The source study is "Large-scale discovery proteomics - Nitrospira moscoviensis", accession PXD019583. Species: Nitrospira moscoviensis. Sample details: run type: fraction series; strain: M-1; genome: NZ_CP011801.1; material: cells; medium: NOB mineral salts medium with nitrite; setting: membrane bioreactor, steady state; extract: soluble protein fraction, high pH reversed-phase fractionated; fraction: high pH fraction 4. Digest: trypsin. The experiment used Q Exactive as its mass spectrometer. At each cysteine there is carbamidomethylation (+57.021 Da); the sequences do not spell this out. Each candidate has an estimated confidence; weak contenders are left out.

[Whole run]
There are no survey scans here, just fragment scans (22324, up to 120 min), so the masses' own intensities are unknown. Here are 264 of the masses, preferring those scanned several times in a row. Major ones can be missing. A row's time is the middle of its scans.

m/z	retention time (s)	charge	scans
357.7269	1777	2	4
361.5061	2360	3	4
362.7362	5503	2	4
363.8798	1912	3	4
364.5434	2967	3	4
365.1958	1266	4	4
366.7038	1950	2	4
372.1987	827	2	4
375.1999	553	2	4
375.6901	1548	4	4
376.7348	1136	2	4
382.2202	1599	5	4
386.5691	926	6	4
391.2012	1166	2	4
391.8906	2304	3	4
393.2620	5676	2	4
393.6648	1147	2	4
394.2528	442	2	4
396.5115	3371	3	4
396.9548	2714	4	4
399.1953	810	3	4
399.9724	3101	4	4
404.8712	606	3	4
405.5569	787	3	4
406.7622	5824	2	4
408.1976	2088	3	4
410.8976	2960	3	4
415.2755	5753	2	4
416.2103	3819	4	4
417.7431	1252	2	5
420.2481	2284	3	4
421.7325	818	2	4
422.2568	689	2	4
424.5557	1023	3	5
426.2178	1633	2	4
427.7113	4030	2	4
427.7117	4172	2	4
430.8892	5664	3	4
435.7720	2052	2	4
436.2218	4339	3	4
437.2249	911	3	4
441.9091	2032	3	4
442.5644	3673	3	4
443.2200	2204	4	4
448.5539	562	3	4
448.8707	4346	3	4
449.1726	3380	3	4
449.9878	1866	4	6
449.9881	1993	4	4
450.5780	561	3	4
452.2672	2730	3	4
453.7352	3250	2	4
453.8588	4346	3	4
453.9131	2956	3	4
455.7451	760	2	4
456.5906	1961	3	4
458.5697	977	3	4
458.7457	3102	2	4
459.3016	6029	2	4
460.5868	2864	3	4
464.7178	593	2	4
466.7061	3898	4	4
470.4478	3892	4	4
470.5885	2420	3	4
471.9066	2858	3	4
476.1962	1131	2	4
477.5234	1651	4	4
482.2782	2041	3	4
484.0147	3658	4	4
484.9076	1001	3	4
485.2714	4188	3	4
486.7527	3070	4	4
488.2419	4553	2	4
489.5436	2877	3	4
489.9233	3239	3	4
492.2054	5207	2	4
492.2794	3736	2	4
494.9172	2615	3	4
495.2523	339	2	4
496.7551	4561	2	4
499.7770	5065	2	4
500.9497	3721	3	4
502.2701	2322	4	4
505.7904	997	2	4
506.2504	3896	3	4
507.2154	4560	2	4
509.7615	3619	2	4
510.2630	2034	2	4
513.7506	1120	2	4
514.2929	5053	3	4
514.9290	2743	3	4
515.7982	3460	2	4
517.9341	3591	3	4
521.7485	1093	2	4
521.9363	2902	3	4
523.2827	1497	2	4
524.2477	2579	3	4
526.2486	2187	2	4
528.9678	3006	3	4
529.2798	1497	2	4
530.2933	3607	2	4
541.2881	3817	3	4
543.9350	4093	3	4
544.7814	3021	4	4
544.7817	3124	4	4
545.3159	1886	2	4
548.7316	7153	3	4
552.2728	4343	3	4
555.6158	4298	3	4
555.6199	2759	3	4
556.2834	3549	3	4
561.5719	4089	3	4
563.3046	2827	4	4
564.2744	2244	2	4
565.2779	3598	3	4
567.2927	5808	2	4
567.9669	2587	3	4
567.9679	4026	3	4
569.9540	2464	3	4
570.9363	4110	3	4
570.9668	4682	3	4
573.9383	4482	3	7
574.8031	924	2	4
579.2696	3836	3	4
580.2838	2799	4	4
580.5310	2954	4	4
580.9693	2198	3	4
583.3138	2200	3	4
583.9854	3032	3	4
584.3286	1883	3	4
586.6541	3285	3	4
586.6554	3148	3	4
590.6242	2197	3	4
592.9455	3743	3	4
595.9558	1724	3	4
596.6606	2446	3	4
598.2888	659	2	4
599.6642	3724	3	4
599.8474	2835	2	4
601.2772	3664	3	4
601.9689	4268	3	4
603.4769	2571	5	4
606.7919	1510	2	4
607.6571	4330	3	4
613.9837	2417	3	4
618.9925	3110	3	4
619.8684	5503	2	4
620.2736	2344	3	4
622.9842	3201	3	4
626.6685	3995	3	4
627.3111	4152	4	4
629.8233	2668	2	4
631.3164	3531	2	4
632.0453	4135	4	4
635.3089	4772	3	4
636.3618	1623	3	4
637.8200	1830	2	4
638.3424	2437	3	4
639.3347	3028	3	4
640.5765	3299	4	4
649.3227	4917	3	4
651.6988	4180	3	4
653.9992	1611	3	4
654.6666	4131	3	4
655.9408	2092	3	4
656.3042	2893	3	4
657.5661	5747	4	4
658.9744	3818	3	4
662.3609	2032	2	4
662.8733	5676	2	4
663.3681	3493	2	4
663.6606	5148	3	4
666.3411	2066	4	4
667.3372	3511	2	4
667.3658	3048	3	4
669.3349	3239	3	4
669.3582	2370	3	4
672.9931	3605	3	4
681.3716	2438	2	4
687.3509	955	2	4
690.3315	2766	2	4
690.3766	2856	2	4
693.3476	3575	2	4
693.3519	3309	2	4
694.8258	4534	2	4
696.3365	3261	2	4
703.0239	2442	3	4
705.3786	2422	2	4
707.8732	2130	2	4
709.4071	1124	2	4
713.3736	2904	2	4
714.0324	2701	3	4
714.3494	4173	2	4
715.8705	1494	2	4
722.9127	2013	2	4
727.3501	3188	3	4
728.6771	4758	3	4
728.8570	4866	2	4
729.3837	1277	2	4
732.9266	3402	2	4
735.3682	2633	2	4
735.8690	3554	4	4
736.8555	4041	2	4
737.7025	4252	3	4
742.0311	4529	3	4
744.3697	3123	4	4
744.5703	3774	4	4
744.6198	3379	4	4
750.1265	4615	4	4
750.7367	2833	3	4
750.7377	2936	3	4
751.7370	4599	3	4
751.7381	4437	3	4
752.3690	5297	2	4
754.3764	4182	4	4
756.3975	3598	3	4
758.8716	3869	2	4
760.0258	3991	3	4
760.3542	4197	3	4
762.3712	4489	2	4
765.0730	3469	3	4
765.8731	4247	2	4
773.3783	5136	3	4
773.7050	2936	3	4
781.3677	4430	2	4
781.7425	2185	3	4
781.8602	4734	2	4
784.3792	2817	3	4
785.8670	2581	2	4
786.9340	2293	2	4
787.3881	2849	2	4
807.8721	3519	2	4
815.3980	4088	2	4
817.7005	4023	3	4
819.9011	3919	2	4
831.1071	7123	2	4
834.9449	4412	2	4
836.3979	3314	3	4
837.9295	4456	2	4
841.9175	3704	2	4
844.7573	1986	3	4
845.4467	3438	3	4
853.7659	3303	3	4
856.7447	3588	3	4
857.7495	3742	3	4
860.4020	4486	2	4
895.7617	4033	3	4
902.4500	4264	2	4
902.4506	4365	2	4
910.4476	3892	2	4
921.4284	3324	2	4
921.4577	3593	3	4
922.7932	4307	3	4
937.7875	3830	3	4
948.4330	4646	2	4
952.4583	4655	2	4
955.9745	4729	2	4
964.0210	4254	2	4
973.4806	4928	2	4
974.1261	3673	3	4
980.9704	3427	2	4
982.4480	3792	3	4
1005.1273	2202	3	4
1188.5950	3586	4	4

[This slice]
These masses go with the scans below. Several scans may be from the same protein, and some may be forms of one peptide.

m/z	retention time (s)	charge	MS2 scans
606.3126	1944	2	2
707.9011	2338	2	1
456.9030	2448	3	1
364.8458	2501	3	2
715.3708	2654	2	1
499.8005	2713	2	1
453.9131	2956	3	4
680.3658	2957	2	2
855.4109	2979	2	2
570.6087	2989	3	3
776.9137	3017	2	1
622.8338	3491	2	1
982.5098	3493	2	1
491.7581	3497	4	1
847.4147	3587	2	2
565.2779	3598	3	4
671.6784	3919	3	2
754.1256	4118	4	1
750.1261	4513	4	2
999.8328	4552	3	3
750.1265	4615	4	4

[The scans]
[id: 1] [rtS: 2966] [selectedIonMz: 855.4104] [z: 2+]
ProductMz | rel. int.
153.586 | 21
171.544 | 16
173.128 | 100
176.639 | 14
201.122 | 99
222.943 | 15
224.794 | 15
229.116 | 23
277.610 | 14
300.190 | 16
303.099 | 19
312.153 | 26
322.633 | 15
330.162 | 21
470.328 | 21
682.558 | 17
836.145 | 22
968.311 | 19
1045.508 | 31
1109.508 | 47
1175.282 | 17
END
Ranked matches:
1. SIVETAPYM(ox)HDGVFK: 60%
From: Methylamine utilization protein MauG (ccA1, A0A0K2G8U7), if the peptide is right
Fragment assignments:
- 173.128: a2
- 201.122: b2
- 1109.508: y9
- 1045.508: y9-CH4SO
- 229.116: internal VE
- 300.190: b3

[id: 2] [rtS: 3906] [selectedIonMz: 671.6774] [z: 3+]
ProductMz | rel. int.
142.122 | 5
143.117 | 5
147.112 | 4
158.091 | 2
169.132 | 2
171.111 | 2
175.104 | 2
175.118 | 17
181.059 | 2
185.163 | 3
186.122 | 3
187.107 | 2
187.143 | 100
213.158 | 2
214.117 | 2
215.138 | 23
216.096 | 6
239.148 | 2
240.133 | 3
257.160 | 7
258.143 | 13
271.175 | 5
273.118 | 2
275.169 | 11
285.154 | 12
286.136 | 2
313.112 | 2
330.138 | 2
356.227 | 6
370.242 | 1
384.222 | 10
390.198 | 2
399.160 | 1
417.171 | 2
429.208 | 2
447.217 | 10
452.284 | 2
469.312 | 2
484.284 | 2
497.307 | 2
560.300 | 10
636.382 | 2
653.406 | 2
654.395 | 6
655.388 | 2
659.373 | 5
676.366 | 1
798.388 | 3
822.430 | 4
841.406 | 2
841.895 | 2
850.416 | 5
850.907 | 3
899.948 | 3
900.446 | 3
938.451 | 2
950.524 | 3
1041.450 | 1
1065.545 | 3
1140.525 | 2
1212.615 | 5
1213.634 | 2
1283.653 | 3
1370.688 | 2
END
Ranked matches:
1. TIVSQNSAFDKYVLGDQK: 99%
From: Methylamine utilization protein MauG (ccA1, A0A0K2G8U7)
Fragment assignments:
- 187.143: a2
- 215.138: b2
- 258.143: y2-NH3
- 275.169: y2
- 447.217: y4
- 560.300: y5
- 257.160: y2-H2O
- 216.096: internal SQ
- 1212.615: y10
- 659.373: y6
- 143.117: internal LG-CO
- 850.416: y15^2
- 822.430: y7
- 147.112: y1
- 900.446: y16^2 13C
- 950.524: y8
- 798.388: y14-NH3^2
- 1065.545: y9
- 185.163: internal IV-CO
- 899.948: y16^2
- 1283.653: y11
- 187.107: internal VS
- 390.198: y3
- 429.208: y4-H2O
- 171.111: internal LG
- 273.118: internal NSA
- 1370.688: y12
- 330.138: internal SQN
- 213.158: internal IV
- 841.895: y15-NH3^2
- 417.171: internal SQNS
- 841.406: y15-H2O^2
- 286.136: internal LGD

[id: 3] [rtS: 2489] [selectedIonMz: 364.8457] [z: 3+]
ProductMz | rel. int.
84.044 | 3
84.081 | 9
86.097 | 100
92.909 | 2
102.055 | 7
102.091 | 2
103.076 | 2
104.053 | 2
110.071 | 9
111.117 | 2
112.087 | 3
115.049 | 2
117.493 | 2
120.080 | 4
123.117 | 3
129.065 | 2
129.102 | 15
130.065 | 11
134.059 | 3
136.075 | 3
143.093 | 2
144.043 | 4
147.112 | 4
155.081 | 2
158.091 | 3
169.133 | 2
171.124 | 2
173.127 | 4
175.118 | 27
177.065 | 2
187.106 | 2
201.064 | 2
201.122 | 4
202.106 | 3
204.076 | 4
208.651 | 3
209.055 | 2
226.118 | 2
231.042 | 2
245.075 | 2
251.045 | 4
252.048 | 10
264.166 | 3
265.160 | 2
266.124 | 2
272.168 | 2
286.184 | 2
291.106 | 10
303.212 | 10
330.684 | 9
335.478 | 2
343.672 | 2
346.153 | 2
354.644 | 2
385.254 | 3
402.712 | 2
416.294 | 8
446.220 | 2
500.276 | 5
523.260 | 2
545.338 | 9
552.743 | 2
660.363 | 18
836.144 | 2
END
Ranked matches: no peptide assigned

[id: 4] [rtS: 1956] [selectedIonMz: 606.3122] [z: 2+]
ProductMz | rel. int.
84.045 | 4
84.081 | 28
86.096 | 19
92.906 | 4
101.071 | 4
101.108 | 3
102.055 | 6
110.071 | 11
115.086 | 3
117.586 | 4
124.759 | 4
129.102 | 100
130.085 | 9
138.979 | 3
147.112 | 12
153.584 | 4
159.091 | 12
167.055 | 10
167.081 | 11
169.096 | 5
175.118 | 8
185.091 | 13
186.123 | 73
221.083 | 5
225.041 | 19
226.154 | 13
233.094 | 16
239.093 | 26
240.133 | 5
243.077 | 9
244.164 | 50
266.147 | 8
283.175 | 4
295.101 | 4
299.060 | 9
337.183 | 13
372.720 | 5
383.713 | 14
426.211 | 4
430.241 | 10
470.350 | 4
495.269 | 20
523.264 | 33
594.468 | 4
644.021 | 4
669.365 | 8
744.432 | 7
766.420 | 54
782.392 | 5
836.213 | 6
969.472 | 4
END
Ranked matches:
1. EMGKPPAAWPK: 99%
From: Elongation factor Ts (tsf, A0A0K2GC36)
Fragment assignments:
- 129.102: y1-H2O
- 766.420: y7
- 244.164: y2
- 523.264: internal PPAAW
- 84.081: immonium K-NH3
- 233.094: a2
- 383.713: y7^2
- 337.183: internal PPAA
- 226.154: y2-H2O
- 147.112: y1
- 159.091: immonium W
- 430.241: y3
- 130.085: y1-NH3
- 243.077: b2-H2O
- 266.147: internal PPA
- 669.365: y6
- 102.055: a1
- 240.133: internal PAA
- 426.211: internal PAAW
- 84.045: immonium E-H2O
- 283.175: internal GKP
- 101.108: immonium K

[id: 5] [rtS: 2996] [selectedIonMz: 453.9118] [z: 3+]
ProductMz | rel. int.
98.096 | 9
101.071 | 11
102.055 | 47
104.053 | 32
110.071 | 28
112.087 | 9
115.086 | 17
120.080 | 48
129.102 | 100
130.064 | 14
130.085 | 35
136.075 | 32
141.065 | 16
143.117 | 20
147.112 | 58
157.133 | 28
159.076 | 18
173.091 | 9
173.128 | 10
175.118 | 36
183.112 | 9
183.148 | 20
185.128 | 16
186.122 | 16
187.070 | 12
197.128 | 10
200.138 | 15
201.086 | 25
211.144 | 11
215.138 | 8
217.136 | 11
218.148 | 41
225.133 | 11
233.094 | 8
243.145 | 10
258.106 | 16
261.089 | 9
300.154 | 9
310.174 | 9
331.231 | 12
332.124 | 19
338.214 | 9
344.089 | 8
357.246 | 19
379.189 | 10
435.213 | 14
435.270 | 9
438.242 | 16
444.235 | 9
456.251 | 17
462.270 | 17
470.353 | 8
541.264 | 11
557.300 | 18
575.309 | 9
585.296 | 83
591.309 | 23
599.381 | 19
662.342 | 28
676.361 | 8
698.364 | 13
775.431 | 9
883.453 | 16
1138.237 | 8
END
Ranked matches:
1. RPTTELAEMLAK: 99%
From: Heme-binding protein (NITMOv2_0998, A0A0K2G927)
Fragment assignments:
- 129.102: y1-H2O
- 585.296: b5
- 147.112: y1
- 102.055: immonium E
- 218.148: y2
- 130.085: y1-NH3
- 104.053: immonium M
- 662.342: y6
- 591.309: y5
- 332.124: internal AEM
- 557.300: a5
- 462.270: y4
- 456.251: b4
- 438.242: b4-H2O
- 200.138: y2-H2O
- 331.231: y3
- 775.431: y7
- 112.087: immonium R-NH3
- 300.154: internal PTT

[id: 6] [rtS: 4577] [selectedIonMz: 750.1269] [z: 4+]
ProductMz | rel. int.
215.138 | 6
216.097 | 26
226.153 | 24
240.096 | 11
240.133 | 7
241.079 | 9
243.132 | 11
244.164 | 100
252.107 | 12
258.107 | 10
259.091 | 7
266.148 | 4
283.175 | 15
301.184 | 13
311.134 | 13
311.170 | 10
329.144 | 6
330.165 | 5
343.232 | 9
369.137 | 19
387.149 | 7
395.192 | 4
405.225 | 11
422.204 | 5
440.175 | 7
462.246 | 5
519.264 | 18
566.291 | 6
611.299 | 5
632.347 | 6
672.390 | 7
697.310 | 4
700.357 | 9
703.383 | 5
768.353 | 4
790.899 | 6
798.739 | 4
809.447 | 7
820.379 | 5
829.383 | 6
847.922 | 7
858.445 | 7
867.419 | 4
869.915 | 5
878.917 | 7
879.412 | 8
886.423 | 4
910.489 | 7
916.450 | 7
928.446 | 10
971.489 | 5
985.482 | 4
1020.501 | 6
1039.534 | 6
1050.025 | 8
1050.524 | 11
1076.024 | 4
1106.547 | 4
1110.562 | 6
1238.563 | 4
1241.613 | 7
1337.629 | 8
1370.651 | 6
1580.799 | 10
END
Ranked matches:
1. AGSLEEQAIGPIHNPIEMAETHETVVPK: 99%
From: Methylamine utilization protein MauG (ccA1, A0A0K2G8U7)
Fragment assignments:
- 244.164: y2
- 216.097: b3
- 226.153: y2-H2O
- 369.137: internal EEQ-H2O
- 311.134: internal EQA-H2O
- 252.107: internal HN
- 243.132: internal LE
- 405.225: y7^2
- 1050.524: y19^2 13C
- 240.096: internal EQ-H2O
- 311.170: b4-H2O
- 258.107: internal EQ
- 1580.799: y14
- 241.079: internal EE-H2O
- 343.232: y3
- 700.357: y19^3
- 1050.025: y19^2
- 259.091: internal EE
- 847.922: y15^2
- 1241.613: y11
- 387.149: internal EEQ
- 672.390: y6
- 916.450: y16^2
- 910.489: y8
- 809.447: y7
- 1039.534: y9
- 1370.651: y12
- 329.144: internal EQA
- 1110.562: y10
- 215.138: internal LE-CO
- 790.899: y14^2
- 611.299: y16^3
- 330.165: internal SLE
- 462.246: internal PIHN
- 768.353: b8-H2O
- 697.310: b7-H2O

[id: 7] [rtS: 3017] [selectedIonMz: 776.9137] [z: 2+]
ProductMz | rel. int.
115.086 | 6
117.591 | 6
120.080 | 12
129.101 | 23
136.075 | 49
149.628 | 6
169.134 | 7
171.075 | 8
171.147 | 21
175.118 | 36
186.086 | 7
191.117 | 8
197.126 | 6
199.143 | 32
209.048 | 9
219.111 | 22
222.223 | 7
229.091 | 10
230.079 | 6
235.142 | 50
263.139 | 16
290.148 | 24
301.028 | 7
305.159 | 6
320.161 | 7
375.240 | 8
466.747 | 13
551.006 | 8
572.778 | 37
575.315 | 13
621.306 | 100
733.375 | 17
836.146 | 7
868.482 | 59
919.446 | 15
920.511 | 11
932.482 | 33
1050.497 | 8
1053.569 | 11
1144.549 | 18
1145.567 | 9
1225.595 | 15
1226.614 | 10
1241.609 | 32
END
Ranked matches:
1. VVLPPQADTAAVTDR: 99%
From: Probable tRNA sulfurtransferase (thiI, A0A0K2GA22)
Fragment assignments:
- 621.306: y12^2
- 572.778: y11^2
- 175.118: y1
- 199.143: b2
- 1241.609: y12
- 290.148: y2
- 171.147: a2
- 1144.549: y11
- 733.375: y7
- 919.446: y9

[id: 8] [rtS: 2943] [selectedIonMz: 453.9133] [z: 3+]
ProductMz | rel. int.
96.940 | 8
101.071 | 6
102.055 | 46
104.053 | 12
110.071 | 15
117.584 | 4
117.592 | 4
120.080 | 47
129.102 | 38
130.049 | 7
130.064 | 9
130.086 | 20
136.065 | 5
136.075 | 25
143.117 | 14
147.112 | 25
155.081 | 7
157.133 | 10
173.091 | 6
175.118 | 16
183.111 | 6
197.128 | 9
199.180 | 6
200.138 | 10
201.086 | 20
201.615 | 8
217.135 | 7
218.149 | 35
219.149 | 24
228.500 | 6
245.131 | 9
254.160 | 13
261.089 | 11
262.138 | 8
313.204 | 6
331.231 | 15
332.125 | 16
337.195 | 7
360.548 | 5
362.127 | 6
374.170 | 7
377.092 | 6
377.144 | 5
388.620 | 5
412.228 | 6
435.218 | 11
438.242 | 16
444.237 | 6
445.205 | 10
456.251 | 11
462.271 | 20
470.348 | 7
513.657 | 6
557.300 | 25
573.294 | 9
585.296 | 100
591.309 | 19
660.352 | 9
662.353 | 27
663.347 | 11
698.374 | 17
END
The same precursor as scan 5. Recurring here: that scan's b4, b5, y1, y2, y3, y4, y5 and y6.
Ranked matches:
1. RPTTELAEMLAK: 99%
From: Heme-binding protein (NITMOv2_0998, A0A0K2G927)
Fragment assignments:
- 585.296: b5
- 102.055: immonium E
- 129.102: y1-H2O
- 218.149: y2
- 662.353: y6
- 557.300: a5
- 147.112: y1
- 130.086: y1-NH3
- 462.271: y4
- 591.309: y5
- 698.374: b6
- 332.125: internal AEM
- 438.242: b4-H2O
- 331.231: y3
- 254.160: b2
- 104.053: immonium M
- 456.251: b4
- 200.138: y2-H2O
- 573.294: y5-H2O
- 337.195: b3-H2O
- 374.170: internal EML

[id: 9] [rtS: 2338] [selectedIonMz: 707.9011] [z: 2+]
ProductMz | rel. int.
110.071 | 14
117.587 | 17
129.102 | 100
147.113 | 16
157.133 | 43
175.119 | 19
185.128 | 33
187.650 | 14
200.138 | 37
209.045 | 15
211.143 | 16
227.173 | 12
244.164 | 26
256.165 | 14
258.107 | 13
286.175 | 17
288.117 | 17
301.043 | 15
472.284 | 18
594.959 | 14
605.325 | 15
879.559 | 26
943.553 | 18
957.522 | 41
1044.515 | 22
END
Ranked matches:
1. ALTGEPLKITM(ox)PK: 99%
From: Methylamine utilization protein MauG (ccA1, A0A0K2G8U7)
Fragment assignments:
- 129.102: y1-H2O
- 157.133: a2
- 185.128: b2
- 879.559: y8-CH4SO
- 244.164: y2
- 943.553: y8
- 472.284: y8^2
- 288.117: internal TGE
- 286.175: b3
- 147.113: y1
- 605.325: y5

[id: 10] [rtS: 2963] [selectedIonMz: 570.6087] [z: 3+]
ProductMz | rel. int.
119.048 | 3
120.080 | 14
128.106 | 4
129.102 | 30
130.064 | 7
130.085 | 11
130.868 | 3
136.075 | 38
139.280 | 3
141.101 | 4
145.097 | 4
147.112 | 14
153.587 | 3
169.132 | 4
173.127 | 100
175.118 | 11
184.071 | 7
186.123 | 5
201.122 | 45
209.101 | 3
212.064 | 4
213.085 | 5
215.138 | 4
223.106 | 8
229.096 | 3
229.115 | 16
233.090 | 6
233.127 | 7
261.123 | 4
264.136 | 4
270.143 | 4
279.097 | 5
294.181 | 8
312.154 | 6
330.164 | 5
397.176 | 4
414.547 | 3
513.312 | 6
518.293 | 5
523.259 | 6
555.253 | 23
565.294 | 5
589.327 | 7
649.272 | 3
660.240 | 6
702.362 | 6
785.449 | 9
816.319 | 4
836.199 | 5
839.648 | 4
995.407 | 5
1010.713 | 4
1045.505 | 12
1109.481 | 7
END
Ranked matches:
1. SIVETAPYM(ox)HDGVFK: 90%
From: Methylamine utilization protein MauG (ccA1, A0A0K2G8U7)
Fragment assignments:
- 173.127: a2
- 201.122: b2
- 136.075: immonium Y
- 129.102: y1-H2O
- 555.253: y9^2
- 229.115: internal VE
- 147.112: y1
- 120.080: immonium F
- 1045.505: y9-CH4SO
- 130.085: y1-NH3
- 294.181: y2
- 233.127: internal PY-CO
- 1109.481: y9
- 312.154: internal VET-H2O
- 523.259: y9-CH4SO^2
- 660.240: internal PYM(ox)HD
- 702.362: y6
- 330.164: internal VET
- 565.294: y5
- 995.407: y8-NH3
- 270.143: internal TAP
- 261.123: internal PY

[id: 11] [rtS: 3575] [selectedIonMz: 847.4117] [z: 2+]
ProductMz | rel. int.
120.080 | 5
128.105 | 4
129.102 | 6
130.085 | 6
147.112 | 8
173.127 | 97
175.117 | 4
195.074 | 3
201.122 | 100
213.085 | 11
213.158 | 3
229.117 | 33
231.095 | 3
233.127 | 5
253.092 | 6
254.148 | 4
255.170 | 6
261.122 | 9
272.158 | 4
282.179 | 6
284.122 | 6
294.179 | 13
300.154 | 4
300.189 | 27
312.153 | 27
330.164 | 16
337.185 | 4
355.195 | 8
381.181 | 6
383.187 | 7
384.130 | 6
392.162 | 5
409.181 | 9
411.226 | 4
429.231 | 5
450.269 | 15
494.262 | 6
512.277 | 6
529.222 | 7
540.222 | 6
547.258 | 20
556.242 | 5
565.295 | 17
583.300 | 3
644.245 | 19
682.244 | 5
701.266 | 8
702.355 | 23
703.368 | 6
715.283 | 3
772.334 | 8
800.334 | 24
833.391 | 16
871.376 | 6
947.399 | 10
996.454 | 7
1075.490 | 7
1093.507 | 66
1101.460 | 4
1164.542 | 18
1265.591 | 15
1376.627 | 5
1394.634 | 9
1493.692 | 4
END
Relative to scan 10, the neutral mass is about 16.00 Da lighter. Shared peaks include that scan's b2, y1, y2, y5 and y6. Shifted by that mass, divided by the ion's charge: that scan's y9 to 1093.507, y9^2 to 547.258.
Ranked matches:
1. SIVETAPYMHDGVFK: 99%
From: Methylamine utilization protein MauG (ccA1, A0A0K2G8U7)
Fragment assignments:
- 201.122: b2
- 173.127: a2
- 1093.507: y9
- 229.117: internal VE
- 312.153: internal VET-H2O
- 300.189: b3
- 702.355: y6
- 547.258: y9^2
- 644.245: internal PYMHD
- 1164.542: y10
- 565.295: y5
- 330.164: internal VET
- 833.391: y7
- 1265.591: y11
- 450.269: y4
- 294.179: y2
- 213.085: internal ET-H2O
- 1394.634: y12
- 409.181: internal HDGV
- 261.122: internal PY
- 147.112: y1
- 701.266: internal PYMHDG
- 996.454: y8
- 1075.490: y9-H2O
- 529.222: internal PYMH
- 130.085: y1-NH3
- 129.102: y1-H2O
- 282.179: b3-H2O
- 253.092: internal HD
- 384.130: internal MHD
- 233.127: internal PY-CO
- 429.231: b4
- 392.162: internal PYM
- 120.080: immonium F
- 1376.627: y12-H2O
- 1493.692: y13
- 411.226: b4-H2O
- 213.158: internal IV
- 583.300: b6-H2O
- 231.095: internal ET

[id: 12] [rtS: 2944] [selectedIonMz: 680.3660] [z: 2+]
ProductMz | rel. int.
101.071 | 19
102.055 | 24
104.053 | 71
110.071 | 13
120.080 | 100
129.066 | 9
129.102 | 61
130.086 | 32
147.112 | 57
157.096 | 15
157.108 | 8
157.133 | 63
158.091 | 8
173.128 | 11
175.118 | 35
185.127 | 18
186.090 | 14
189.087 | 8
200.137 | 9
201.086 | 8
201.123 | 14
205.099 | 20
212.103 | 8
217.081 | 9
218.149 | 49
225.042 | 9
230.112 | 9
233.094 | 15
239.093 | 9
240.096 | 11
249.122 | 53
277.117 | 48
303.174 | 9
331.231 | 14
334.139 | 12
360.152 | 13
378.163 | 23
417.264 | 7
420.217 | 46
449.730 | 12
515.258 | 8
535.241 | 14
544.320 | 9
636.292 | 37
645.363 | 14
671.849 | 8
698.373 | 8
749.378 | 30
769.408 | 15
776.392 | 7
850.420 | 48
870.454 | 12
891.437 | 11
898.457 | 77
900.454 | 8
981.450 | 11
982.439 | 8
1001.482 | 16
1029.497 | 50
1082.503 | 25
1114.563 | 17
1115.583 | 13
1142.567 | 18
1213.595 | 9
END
The same neutral mass as scan 8, at another charge and at about the same time. The peaks in common include scan 8's b6, y1, y2 and y3.
Ranked matches:
1. RPTTELAEMLAK: 99%
From: Heme-binding protein (NITMOv2_0998, A0A0K2G927)
Fragment assignments:
- 898.457: b8
- 104.053: immonium M
- 129.102: y1-H2O
- 147.112: y1
- 1029.497: b9
- 218.149: y2
- 130.086: y1-NH3
- 102.055: immonium E
- 1142.567: b10
- 769.408: b7
- 201.123: y2-NH3
- 331.231: y3
- 449.730: b8^2
- 1213.595: b11
- 200.137: y2-H2O
- 515.258: b9^2
- 698.373: b6
- 671.849: precursor-NH3^2
Apparently also in the isolation window: FETMTLTDSTGR (2+), giving y1 175.118, b2 277.117, b3 378.163, y4 420.217, y5 535.241, y6 636.292, y7 749.378, y8 850.420, y10 1082.503

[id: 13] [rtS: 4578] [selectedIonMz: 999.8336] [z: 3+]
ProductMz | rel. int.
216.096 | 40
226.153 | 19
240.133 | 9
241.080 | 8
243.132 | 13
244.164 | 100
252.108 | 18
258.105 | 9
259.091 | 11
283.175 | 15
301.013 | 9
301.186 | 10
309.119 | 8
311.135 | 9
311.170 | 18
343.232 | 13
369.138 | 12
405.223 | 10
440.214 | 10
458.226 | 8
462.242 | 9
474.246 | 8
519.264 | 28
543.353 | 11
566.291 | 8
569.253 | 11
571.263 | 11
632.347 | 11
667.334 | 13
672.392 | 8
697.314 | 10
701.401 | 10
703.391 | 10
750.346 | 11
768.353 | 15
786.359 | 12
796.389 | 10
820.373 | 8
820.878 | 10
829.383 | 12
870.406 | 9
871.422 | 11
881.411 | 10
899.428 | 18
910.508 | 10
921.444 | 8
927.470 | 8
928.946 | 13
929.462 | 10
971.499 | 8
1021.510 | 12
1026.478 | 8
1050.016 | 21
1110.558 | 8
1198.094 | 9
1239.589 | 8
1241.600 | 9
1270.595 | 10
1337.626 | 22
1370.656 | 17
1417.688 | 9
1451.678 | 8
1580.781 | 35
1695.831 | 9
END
Same neutral mass as scan 6, in a different charge state and at about the same time. Recurring here: scan 6's y6, y7^2, y8, y10, y11, y12, y14 and y19^2.
Ranked matches:
1. AGSLEEQAIGPIHNPIEMAETHETVVPK: 99%
From: Methylamine utilization protein MauG (ccA1, A0A0K2G8U7)
Fragment assignments:
- 244.164: y2
- 216.096: b3
- 1580.781: y14
- 1050.016: y19^2
- 226.153: y2-H2O
- 899.428: b9
- 252.108: internal HN
- 311.170: b4-H2O
- 1370.656: y12
- 768.353: b8-H2O
- 243.132: internal LE
- 343.232: y3
- 1021.510: y18^2
- 786.359: b8
- 569.253: b6-H2O
- 543.353: y5
- 259.091: internal EE
- 697.314: b7-H2O
- 405.223: y7^2
- 440.214: b5-H2O
- 910.508: y8
- 258.105: internal EQ
- 1241.600: y11
- 462.242: internal PIHN
- 1417.688: b14
- 1110.558: y10
- 672.392: y6
- 458.226: b5
- 241.080: internal EE-H2O

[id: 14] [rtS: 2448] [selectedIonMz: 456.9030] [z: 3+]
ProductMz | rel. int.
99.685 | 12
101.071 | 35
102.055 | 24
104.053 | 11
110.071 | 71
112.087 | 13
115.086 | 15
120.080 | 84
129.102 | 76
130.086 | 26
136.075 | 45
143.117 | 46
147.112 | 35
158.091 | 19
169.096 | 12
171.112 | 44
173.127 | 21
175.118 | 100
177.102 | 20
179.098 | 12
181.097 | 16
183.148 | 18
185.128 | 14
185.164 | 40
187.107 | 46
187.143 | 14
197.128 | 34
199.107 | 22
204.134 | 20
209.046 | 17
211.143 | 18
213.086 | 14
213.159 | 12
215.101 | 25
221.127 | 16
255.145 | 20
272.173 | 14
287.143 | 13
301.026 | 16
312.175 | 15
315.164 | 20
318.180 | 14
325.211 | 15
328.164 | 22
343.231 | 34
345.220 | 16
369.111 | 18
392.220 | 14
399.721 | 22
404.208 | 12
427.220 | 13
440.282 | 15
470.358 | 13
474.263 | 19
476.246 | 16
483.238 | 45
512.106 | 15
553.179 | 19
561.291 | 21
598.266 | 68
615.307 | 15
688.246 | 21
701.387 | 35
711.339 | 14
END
Ranked matches: none found

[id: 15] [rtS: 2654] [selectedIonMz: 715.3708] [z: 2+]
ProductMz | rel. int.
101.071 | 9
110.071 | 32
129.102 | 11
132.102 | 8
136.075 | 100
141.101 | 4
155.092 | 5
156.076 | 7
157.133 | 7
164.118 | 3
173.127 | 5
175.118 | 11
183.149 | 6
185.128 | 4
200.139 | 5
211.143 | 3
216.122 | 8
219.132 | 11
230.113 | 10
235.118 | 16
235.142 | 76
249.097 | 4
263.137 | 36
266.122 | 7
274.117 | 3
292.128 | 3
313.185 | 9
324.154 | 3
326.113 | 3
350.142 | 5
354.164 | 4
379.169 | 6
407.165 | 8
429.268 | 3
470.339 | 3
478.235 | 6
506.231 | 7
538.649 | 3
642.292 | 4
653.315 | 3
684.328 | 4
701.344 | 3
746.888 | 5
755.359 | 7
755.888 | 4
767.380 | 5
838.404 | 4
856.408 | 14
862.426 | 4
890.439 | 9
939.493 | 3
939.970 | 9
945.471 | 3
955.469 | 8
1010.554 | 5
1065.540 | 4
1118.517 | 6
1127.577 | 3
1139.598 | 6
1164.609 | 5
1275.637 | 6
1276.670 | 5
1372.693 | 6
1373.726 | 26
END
Ranked matches:
1. HQVVLEAYSIDR: 90%
From: Sulfatase-modifying factor enzyme-like domain-containing protein (NITMOv2_0132, A0A0K2G7I8)
Fragment assignments:
- 136.075: immonium Y
- 110.071: immonium H
- 175.118: y1
- 101.071: immonium Q
- 266.122: b2
- 1275.637: y11-NH3
- 1164.609: y10
- 249.097: b2-NH3
- 354.164: y6-NH3^2
- 1065.540: y9
- 653.315: y5

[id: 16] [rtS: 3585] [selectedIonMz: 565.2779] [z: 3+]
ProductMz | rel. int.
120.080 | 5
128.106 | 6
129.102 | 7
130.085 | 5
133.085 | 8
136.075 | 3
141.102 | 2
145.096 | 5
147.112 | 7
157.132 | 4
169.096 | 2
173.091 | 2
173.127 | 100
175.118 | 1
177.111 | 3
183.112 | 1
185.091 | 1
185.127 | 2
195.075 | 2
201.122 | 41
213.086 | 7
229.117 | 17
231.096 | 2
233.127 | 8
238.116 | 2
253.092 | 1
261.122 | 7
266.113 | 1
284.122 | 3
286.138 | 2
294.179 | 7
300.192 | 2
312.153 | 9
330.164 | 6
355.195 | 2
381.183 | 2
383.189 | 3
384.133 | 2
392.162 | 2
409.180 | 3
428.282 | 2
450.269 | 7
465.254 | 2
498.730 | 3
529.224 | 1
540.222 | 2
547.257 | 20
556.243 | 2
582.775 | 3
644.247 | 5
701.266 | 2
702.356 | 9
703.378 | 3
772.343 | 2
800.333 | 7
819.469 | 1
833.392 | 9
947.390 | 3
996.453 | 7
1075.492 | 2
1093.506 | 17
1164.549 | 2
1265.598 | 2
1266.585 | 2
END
The same neutral mass as scan 11, at another charge and at about the same time. Recurring here: that scan's y4, y6, y7, y8, y9, y9^2, y10 and y11.
Ranked matches:
1. SIVETAPYMHDGVFK: 99%
From: Methylamine utilization protein MauG (ccA1, A0A0K2G8U7)
Fragment assignments:
- 173.127: a2
- 201.122: b2
- 547.257: y9^2
- 229.117: internal VE
- 1093.506: y9
- 702.356: y6
- 833.392: y7
- 312.153: internal VET-H2O
- 233.127: internal PY-CO
- 147.112: y1
- 294.179: y2
- 261.122: internal PY
- 213.086: internal ET-H2O
- 450.269: y4
- 129.102: y1-H2O
- 996.453: y8
- 330.164: internal VET
- 145.096: internal TA-CO
- 120.080: immonium F
- 130.085: y1-NH3
- 644.247: internal PYMHD
- 409.180: internal HDGV
- 136.075: immonium Y
- 582.775: y10^2
- 498.730: y8^2
- 300.192: b3
- 173.091: internal TA
- 701.266: internal PYMHDG
- 1265.598: y11
- 231.096: internal ET
- 169.096: internal AP
- 392.162: internal PYM
- 1164.549: y10
- 1075.492: y9-H2O
- 141.102: internal AP-CO
- 384.133: internal MHD
- 183.112: b2-H2O
- 253.092: internal HD

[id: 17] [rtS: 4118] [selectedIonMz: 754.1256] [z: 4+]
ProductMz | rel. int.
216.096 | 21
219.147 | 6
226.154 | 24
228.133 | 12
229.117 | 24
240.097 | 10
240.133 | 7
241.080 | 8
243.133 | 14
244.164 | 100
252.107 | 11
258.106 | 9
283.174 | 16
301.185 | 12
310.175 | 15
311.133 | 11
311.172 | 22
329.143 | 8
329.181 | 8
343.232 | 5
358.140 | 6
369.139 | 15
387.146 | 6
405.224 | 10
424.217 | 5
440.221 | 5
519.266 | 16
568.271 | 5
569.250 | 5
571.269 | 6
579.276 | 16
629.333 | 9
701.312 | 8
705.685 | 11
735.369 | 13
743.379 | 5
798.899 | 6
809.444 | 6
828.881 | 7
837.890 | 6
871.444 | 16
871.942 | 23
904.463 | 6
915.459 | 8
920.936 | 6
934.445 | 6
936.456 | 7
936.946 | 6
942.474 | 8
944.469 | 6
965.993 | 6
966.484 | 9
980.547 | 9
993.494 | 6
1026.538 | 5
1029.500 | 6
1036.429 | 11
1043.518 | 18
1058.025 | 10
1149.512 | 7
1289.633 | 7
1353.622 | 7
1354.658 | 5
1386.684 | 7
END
Against scan 13, the neutral mass is about 15.99 Da heavier. The peaks in common include scan 13's b3, y2, y3 and y7^2. Shifted by that mass, divided by the ion's charge: that scan's y18^2 to 1029.500, y19^2 to 1058.025.
Ranked matches:
1. AGSLEEQAIGPIHNPIEM(ox)AETHETVVPK: 90%
From: Methylamine utilization protein MauG (ccA1, A0A0K2G8U7)
Fragment assignments:
- 244.164: y2
- 226.154: y2-H2O
- 311.172: b4-H2O
- 216.096: b3
- 369.139: internal EEQ-H2O
- 301.185: a4
- 705.685: y19^3
- 311.133: internal EQA-H2O
- 405.224: y7^2
- 1058.025: y19^2
- 329.143: internal EQA
- 329.181: b4
- 809.444: y7
- 1029.500: y18^2
- 798.899: y14^2
- 387.146: internal EEQ
- 743.379: y20^3
- 569.250: b6-H2O
- 343.232: y3

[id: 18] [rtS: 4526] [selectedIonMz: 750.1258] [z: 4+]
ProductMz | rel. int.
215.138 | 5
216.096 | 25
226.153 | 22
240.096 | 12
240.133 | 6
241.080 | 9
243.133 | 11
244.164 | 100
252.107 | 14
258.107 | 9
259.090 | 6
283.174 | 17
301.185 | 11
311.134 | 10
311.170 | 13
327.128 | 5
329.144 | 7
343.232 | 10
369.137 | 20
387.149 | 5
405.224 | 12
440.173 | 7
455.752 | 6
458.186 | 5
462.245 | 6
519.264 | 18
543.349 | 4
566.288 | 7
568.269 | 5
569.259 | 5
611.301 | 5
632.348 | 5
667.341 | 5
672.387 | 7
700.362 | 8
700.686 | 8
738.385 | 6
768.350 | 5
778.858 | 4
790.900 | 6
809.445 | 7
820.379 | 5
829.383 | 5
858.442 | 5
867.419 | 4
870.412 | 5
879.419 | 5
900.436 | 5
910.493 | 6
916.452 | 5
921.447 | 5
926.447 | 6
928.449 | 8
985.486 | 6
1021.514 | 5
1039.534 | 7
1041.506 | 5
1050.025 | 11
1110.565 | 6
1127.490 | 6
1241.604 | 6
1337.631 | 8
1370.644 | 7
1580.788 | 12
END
The same precursor as scan 6. The peaks in common include that scan's y11, y12, y14, y14^2, y16^2, y16^3, y19^2 and y19^3.
Ranked matches:
1. AGSLEEQAIGPIHNPIEMAETHETVVPK: 99%
From: Methylamine utilization protein MauG (ccA1, A0A0K2G8U7)
Fragment assignments:
- 244.164: y2
- 216.096: b3
- 226.153: y2-H2O
- 369.137: internal EEQ-H2O
- 252.107: internal HN
- 311.170: b4-H2O
- 240.096: internal EQ-H2O
- 405.224: y7^2
- 1580.788: y14
- 1050.025: y19^2
- 243.133: internal LE
- 311.134: internal EQA-H2O
- 343.232: y3
- 241.080: internal EE-H2O
- 258.107: internal EQ
- 700.362: y19^3
- 1039.534: y9
- 809.445: y7
- 1370.644: y12
- 672.387: y6
- 329.144: internal EQA
- 910.493: y8
- 259.090: internal EE
- 790.900: y14^2
- 1110.565: y10
- 1241.604: y11
- 462.245: internal PIHN
- 455.752: y8^2
- 458.186: internal EEQA
- 387.149: internal EEQ
- 916.452: y16^2
- 768.350: b8-H2O
- 1021.514: y18^2
- 215.138: internal LE-CO
- 569.259: b6-H2O
- 611.301: y16^3
- 1041.506: y19-NH3^2
- 543.349: y5

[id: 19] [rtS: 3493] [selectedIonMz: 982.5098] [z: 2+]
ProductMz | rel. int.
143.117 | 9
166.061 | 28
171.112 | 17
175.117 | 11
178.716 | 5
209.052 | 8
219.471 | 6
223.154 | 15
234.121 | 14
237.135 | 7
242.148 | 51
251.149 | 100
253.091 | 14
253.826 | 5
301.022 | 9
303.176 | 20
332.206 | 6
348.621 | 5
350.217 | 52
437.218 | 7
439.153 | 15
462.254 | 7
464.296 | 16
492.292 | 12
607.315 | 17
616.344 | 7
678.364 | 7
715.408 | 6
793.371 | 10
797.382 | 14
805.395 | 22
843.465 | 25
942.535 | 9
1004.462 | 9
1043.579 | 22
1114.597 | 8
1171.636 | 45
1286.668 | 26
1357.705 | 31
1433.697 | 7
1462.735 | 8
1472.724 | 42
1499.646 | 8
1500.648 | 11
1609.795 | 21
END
Ranked matches:
1. AVALHDADGATVGAVLAEQR: 99%
From: Bifunctional uridylyltransferase/uridylyl-removing enzyme (glnD, A0A0K2GAR8)
Fragment assignments:
- 251.149: internal LH
- 242.148: b3
- 1171.636: y12
- 1472.724: y15
- 1357.705: y14
- 1286.668: y13
- 843.465: y8
- 1043.579: y10
- 805.395: y16^2
- 1609.795: y16
- 303.176: y2
- 171.112: b2
- 607.315: b6
- 464.296: a5
- 223.154: internal LH-CO
- 439.153: internal HDAD
- 253.091: internal HD
- 492.292: b5
- 175.117: y1
- 793.371: b8
- 1004.462: b11-H2O
- 143.117: a2
- 942.535: y9
- 616.344: y5
- 678.364: b7
- 715.408: y6

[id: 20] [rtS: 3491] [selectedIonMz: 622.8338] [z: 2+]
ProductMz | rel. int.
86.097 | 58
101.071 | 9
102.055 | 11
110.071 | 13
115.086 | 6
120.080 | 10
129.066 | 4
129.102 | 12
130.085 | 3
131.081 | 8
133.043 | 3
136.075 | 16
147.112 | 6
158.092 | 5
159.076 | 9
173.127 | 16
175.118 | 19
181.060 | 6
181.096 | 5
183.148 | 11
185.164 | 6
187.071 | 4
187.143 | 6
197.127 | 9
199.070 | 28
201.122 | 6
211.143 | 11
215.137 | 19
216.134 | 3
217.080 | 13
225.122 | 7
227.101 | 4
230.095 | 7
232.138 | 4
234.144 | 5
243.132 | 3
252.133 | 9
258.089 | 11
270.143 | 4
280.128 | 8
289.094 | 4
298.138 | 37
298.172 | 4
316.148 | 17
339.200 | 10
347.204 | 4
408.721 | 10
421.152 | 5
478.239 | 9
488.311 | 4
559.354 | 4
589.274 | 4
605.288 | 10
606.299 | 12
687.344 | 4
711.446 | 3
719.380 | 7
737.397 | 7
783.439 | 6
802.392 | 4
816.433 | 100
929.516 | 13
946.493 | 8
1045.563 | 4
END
Ranked matches:
1. ESVLPLQMATR: 99%
From: Heme-binding protein (NITMOv2_0998, A0A0K2G927)
Fragment assignments:
- 816.433: y7
- 86.097: immonium L/I
- 298.138: b3-H2O
- 199.070: b2-H2O
- 175.118: y1
- 316.148: b3
- 929.516: y8
- 217.080: b2
- 606.299: y5
- 102.055: a1
- 183.148: internal LP-CO
- 211.143: internal LP
- 339.200: internal PLQ
- 408.721: y7^2
- 101.071: immonium Q
- 478.239: y4
- 719.380: y6
- 158.092: y1-NH3
- 347.204: y3
- 589.274: y5-NH3

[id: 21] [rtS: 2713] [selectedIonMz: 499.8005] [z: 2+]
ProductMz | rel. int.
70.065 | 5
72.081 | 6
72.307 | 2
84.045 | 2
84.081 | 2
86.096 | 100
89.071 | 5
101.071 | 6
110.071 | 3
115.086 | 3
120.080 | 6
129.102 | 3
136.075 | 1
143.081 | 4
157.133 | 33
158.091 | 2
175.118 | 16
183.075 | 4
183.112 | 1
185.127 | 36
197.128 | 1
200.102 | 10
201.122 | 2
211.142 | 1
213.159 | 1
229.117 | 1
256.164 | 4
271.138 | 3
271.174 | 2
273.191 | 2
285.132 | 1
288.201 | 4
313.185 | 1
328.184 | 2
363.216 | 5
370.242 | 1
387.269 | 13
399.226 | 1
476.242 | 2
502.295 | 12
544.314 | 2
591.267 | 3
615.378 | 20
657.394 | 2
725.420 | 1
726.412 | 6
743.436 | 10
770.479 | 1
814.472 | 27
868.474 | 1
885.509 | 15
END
Ranked matches:
1. IAAQLDVIR: 99%
From: Bifunctional uridylyltransferase/uridylyl-removing enzyme (glnD, A0A0K2GAR8)
Fragment assignments:
- 86.096: immonium L/I
- 185.127: b2
- 157.133: a2
- 814.472: y7
- 615.378: y5
- 175.118: y1
- 885.509: y8
- 387.269: y3
- 502.295: y4
- 200.102: internal AQ
- 743.436: y6
- 101.071: immonium Q
- 72.081: immonium V
- 726.412: y6-NH3
- 363.216: y6-H2O^2
- 143.081: internal AA
- 288.201: y2
- 256.164: b3
- 271.138: internal AAQ
- 115.086: internal AA-CO
- 84.045: immonium Q-NH3
- 271.174: y2-NH3
- 201.122: internal LD-CO
- 328.184: internal LDV
- 158.091: y1-NH3
- 229.117: internal LD
- 313.185: internal AQL
- 725.420: y6-H2O
- 399.226: y7-NH3^2
- 370.242: y3-NH3
- 213.159: internal VI

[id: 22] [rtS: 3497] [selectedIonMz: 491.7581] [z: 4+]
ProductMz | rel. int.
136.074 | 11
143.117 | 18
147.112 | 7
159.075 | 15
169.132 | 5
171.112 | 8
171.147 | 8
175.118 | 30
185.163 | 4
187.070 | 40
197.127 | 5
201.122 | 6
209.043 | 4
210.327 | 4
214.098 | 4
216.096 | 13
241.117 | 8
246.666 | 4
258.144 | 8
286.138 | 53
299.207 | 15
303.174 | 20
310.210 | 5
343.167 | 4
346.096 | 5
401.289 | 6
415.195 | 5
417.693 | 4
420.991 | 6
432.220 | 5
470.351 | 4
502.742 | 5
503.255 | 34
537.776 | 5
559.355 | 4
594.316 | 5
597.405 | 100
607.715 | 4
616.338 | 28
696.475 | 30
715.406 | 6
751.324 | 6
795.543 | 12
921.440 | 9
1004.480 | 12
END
The same neutral mass as scan 19, in a different charge state and at about the same time. Shared peaks include scan 19's b2, y1, y2, y5 and y6.
Ranked matches:
1. AVALHDADGATVGAVLAEQR: 90%
From: Bifunctional uridylyltransferase/uridylyl-removing enzyme (glnD, A0A0K2GAR8)
Fragment assignments:
- 503.255: y4
- 175.118: y1
- 616.338: y5
- 303.174: y2
- 143.117: a2
- 1004.480: b11-H2O
- 921.440: b10
- 258.144: internal TVG
- 171.112: b2
- 715.406: y6
- 432.220: y3
- 502.742: b11-H2O^2
- 415.195: y3-NH3
Apparently also in the isolation window: DAVVPVLIR (2+), giving b2 187.070, b3 286.138, y5 597.405, y6 696.475, y7 795.543

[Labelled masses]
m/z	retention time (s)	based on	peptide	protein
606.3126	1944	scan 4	EMGKPPAAWPK	tsf
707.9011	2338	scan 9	ALTGEPLKITM(ox)PK	ccA1
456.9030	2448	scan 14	unlabelled	-
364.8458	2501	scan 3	unlabelled	-
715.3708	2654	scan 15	HQVVLEAYSIDR	Sulfatase-modifying factor enzyme-like domain-containing protein (A0A0K2G7I8)
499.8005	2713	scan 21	IAAQLDVIR	glnD
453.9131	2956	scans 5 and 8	RPTTELAEMLAK	Heme-binding protein (A0A0K2G927)
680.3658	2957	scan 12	RPTTELAEMLAK	Heme-binding protein (A0A0K2G927)
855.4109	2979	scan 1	SIVETAPYM(ox)HDGVFK (uncertain)	ccA1, if the peptide is right
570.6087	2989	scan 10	SIVETAPYM(ox)HDGVFK	ccA1
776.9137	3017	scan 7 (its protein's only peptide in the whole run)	VVLPPQADTAAVTDR	thiI (rests on one peptide)
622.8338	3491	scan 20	ESVLPLQMATR	Heme-binding protein (A0A0K2G927)
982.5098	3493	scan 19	AVALHDADGATVGAVLAEQR	glnD
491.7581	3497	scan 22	AVALHDADGATVGAVLAEQR	glnD
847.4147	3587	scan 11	SIVETAPYMHDGVFK	ccA1
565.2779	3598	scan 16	SIVETAPYMHDGVFK	ccA1
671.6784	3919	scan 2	TIVSQNSAFDKYVLGDQK	ccA1
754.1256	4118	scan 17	AGSLEEQAIGPIHNPIEM(ox)AETHETVVPK	ccA1
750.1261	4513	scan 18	AGSLEEQAIGPIHNPIEMAETHETVVPK	ccA1
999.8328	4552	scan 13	AGSLEEQAIGPIHNPIEMAETHETVVPK	ccA1
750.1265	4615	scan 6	AGSLEEQAIGPIHNPIEMAETHETVVPK	ccA1

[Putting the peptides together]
- Scans 2, 6, 9, 10, 11, 13, 16, 17 and 18: 4 peptides of Methylamine utilization protein MauG (ccA1, A0A0K2G8U7). These scans cover residues 112-139, 173-190, 260-274 and 316-328 of its 331 residues. Scan 1 may belong here too.
- Scans 5, 8, 12 and 20: 2 peptides of Heme-binding protein (NITMOv2_0998, A0A0K2G927). These scans cover residues 40-50 and 106-117 of its 182 residues.
- Scans 19, 21 and 22: 2 peptides of Bifunctional uridylyltransferase/uridylyl-removing enzyme (glnD, A0A0K2GAR8). These scans cover residues 6-25 and 669-677 of its 891 residues.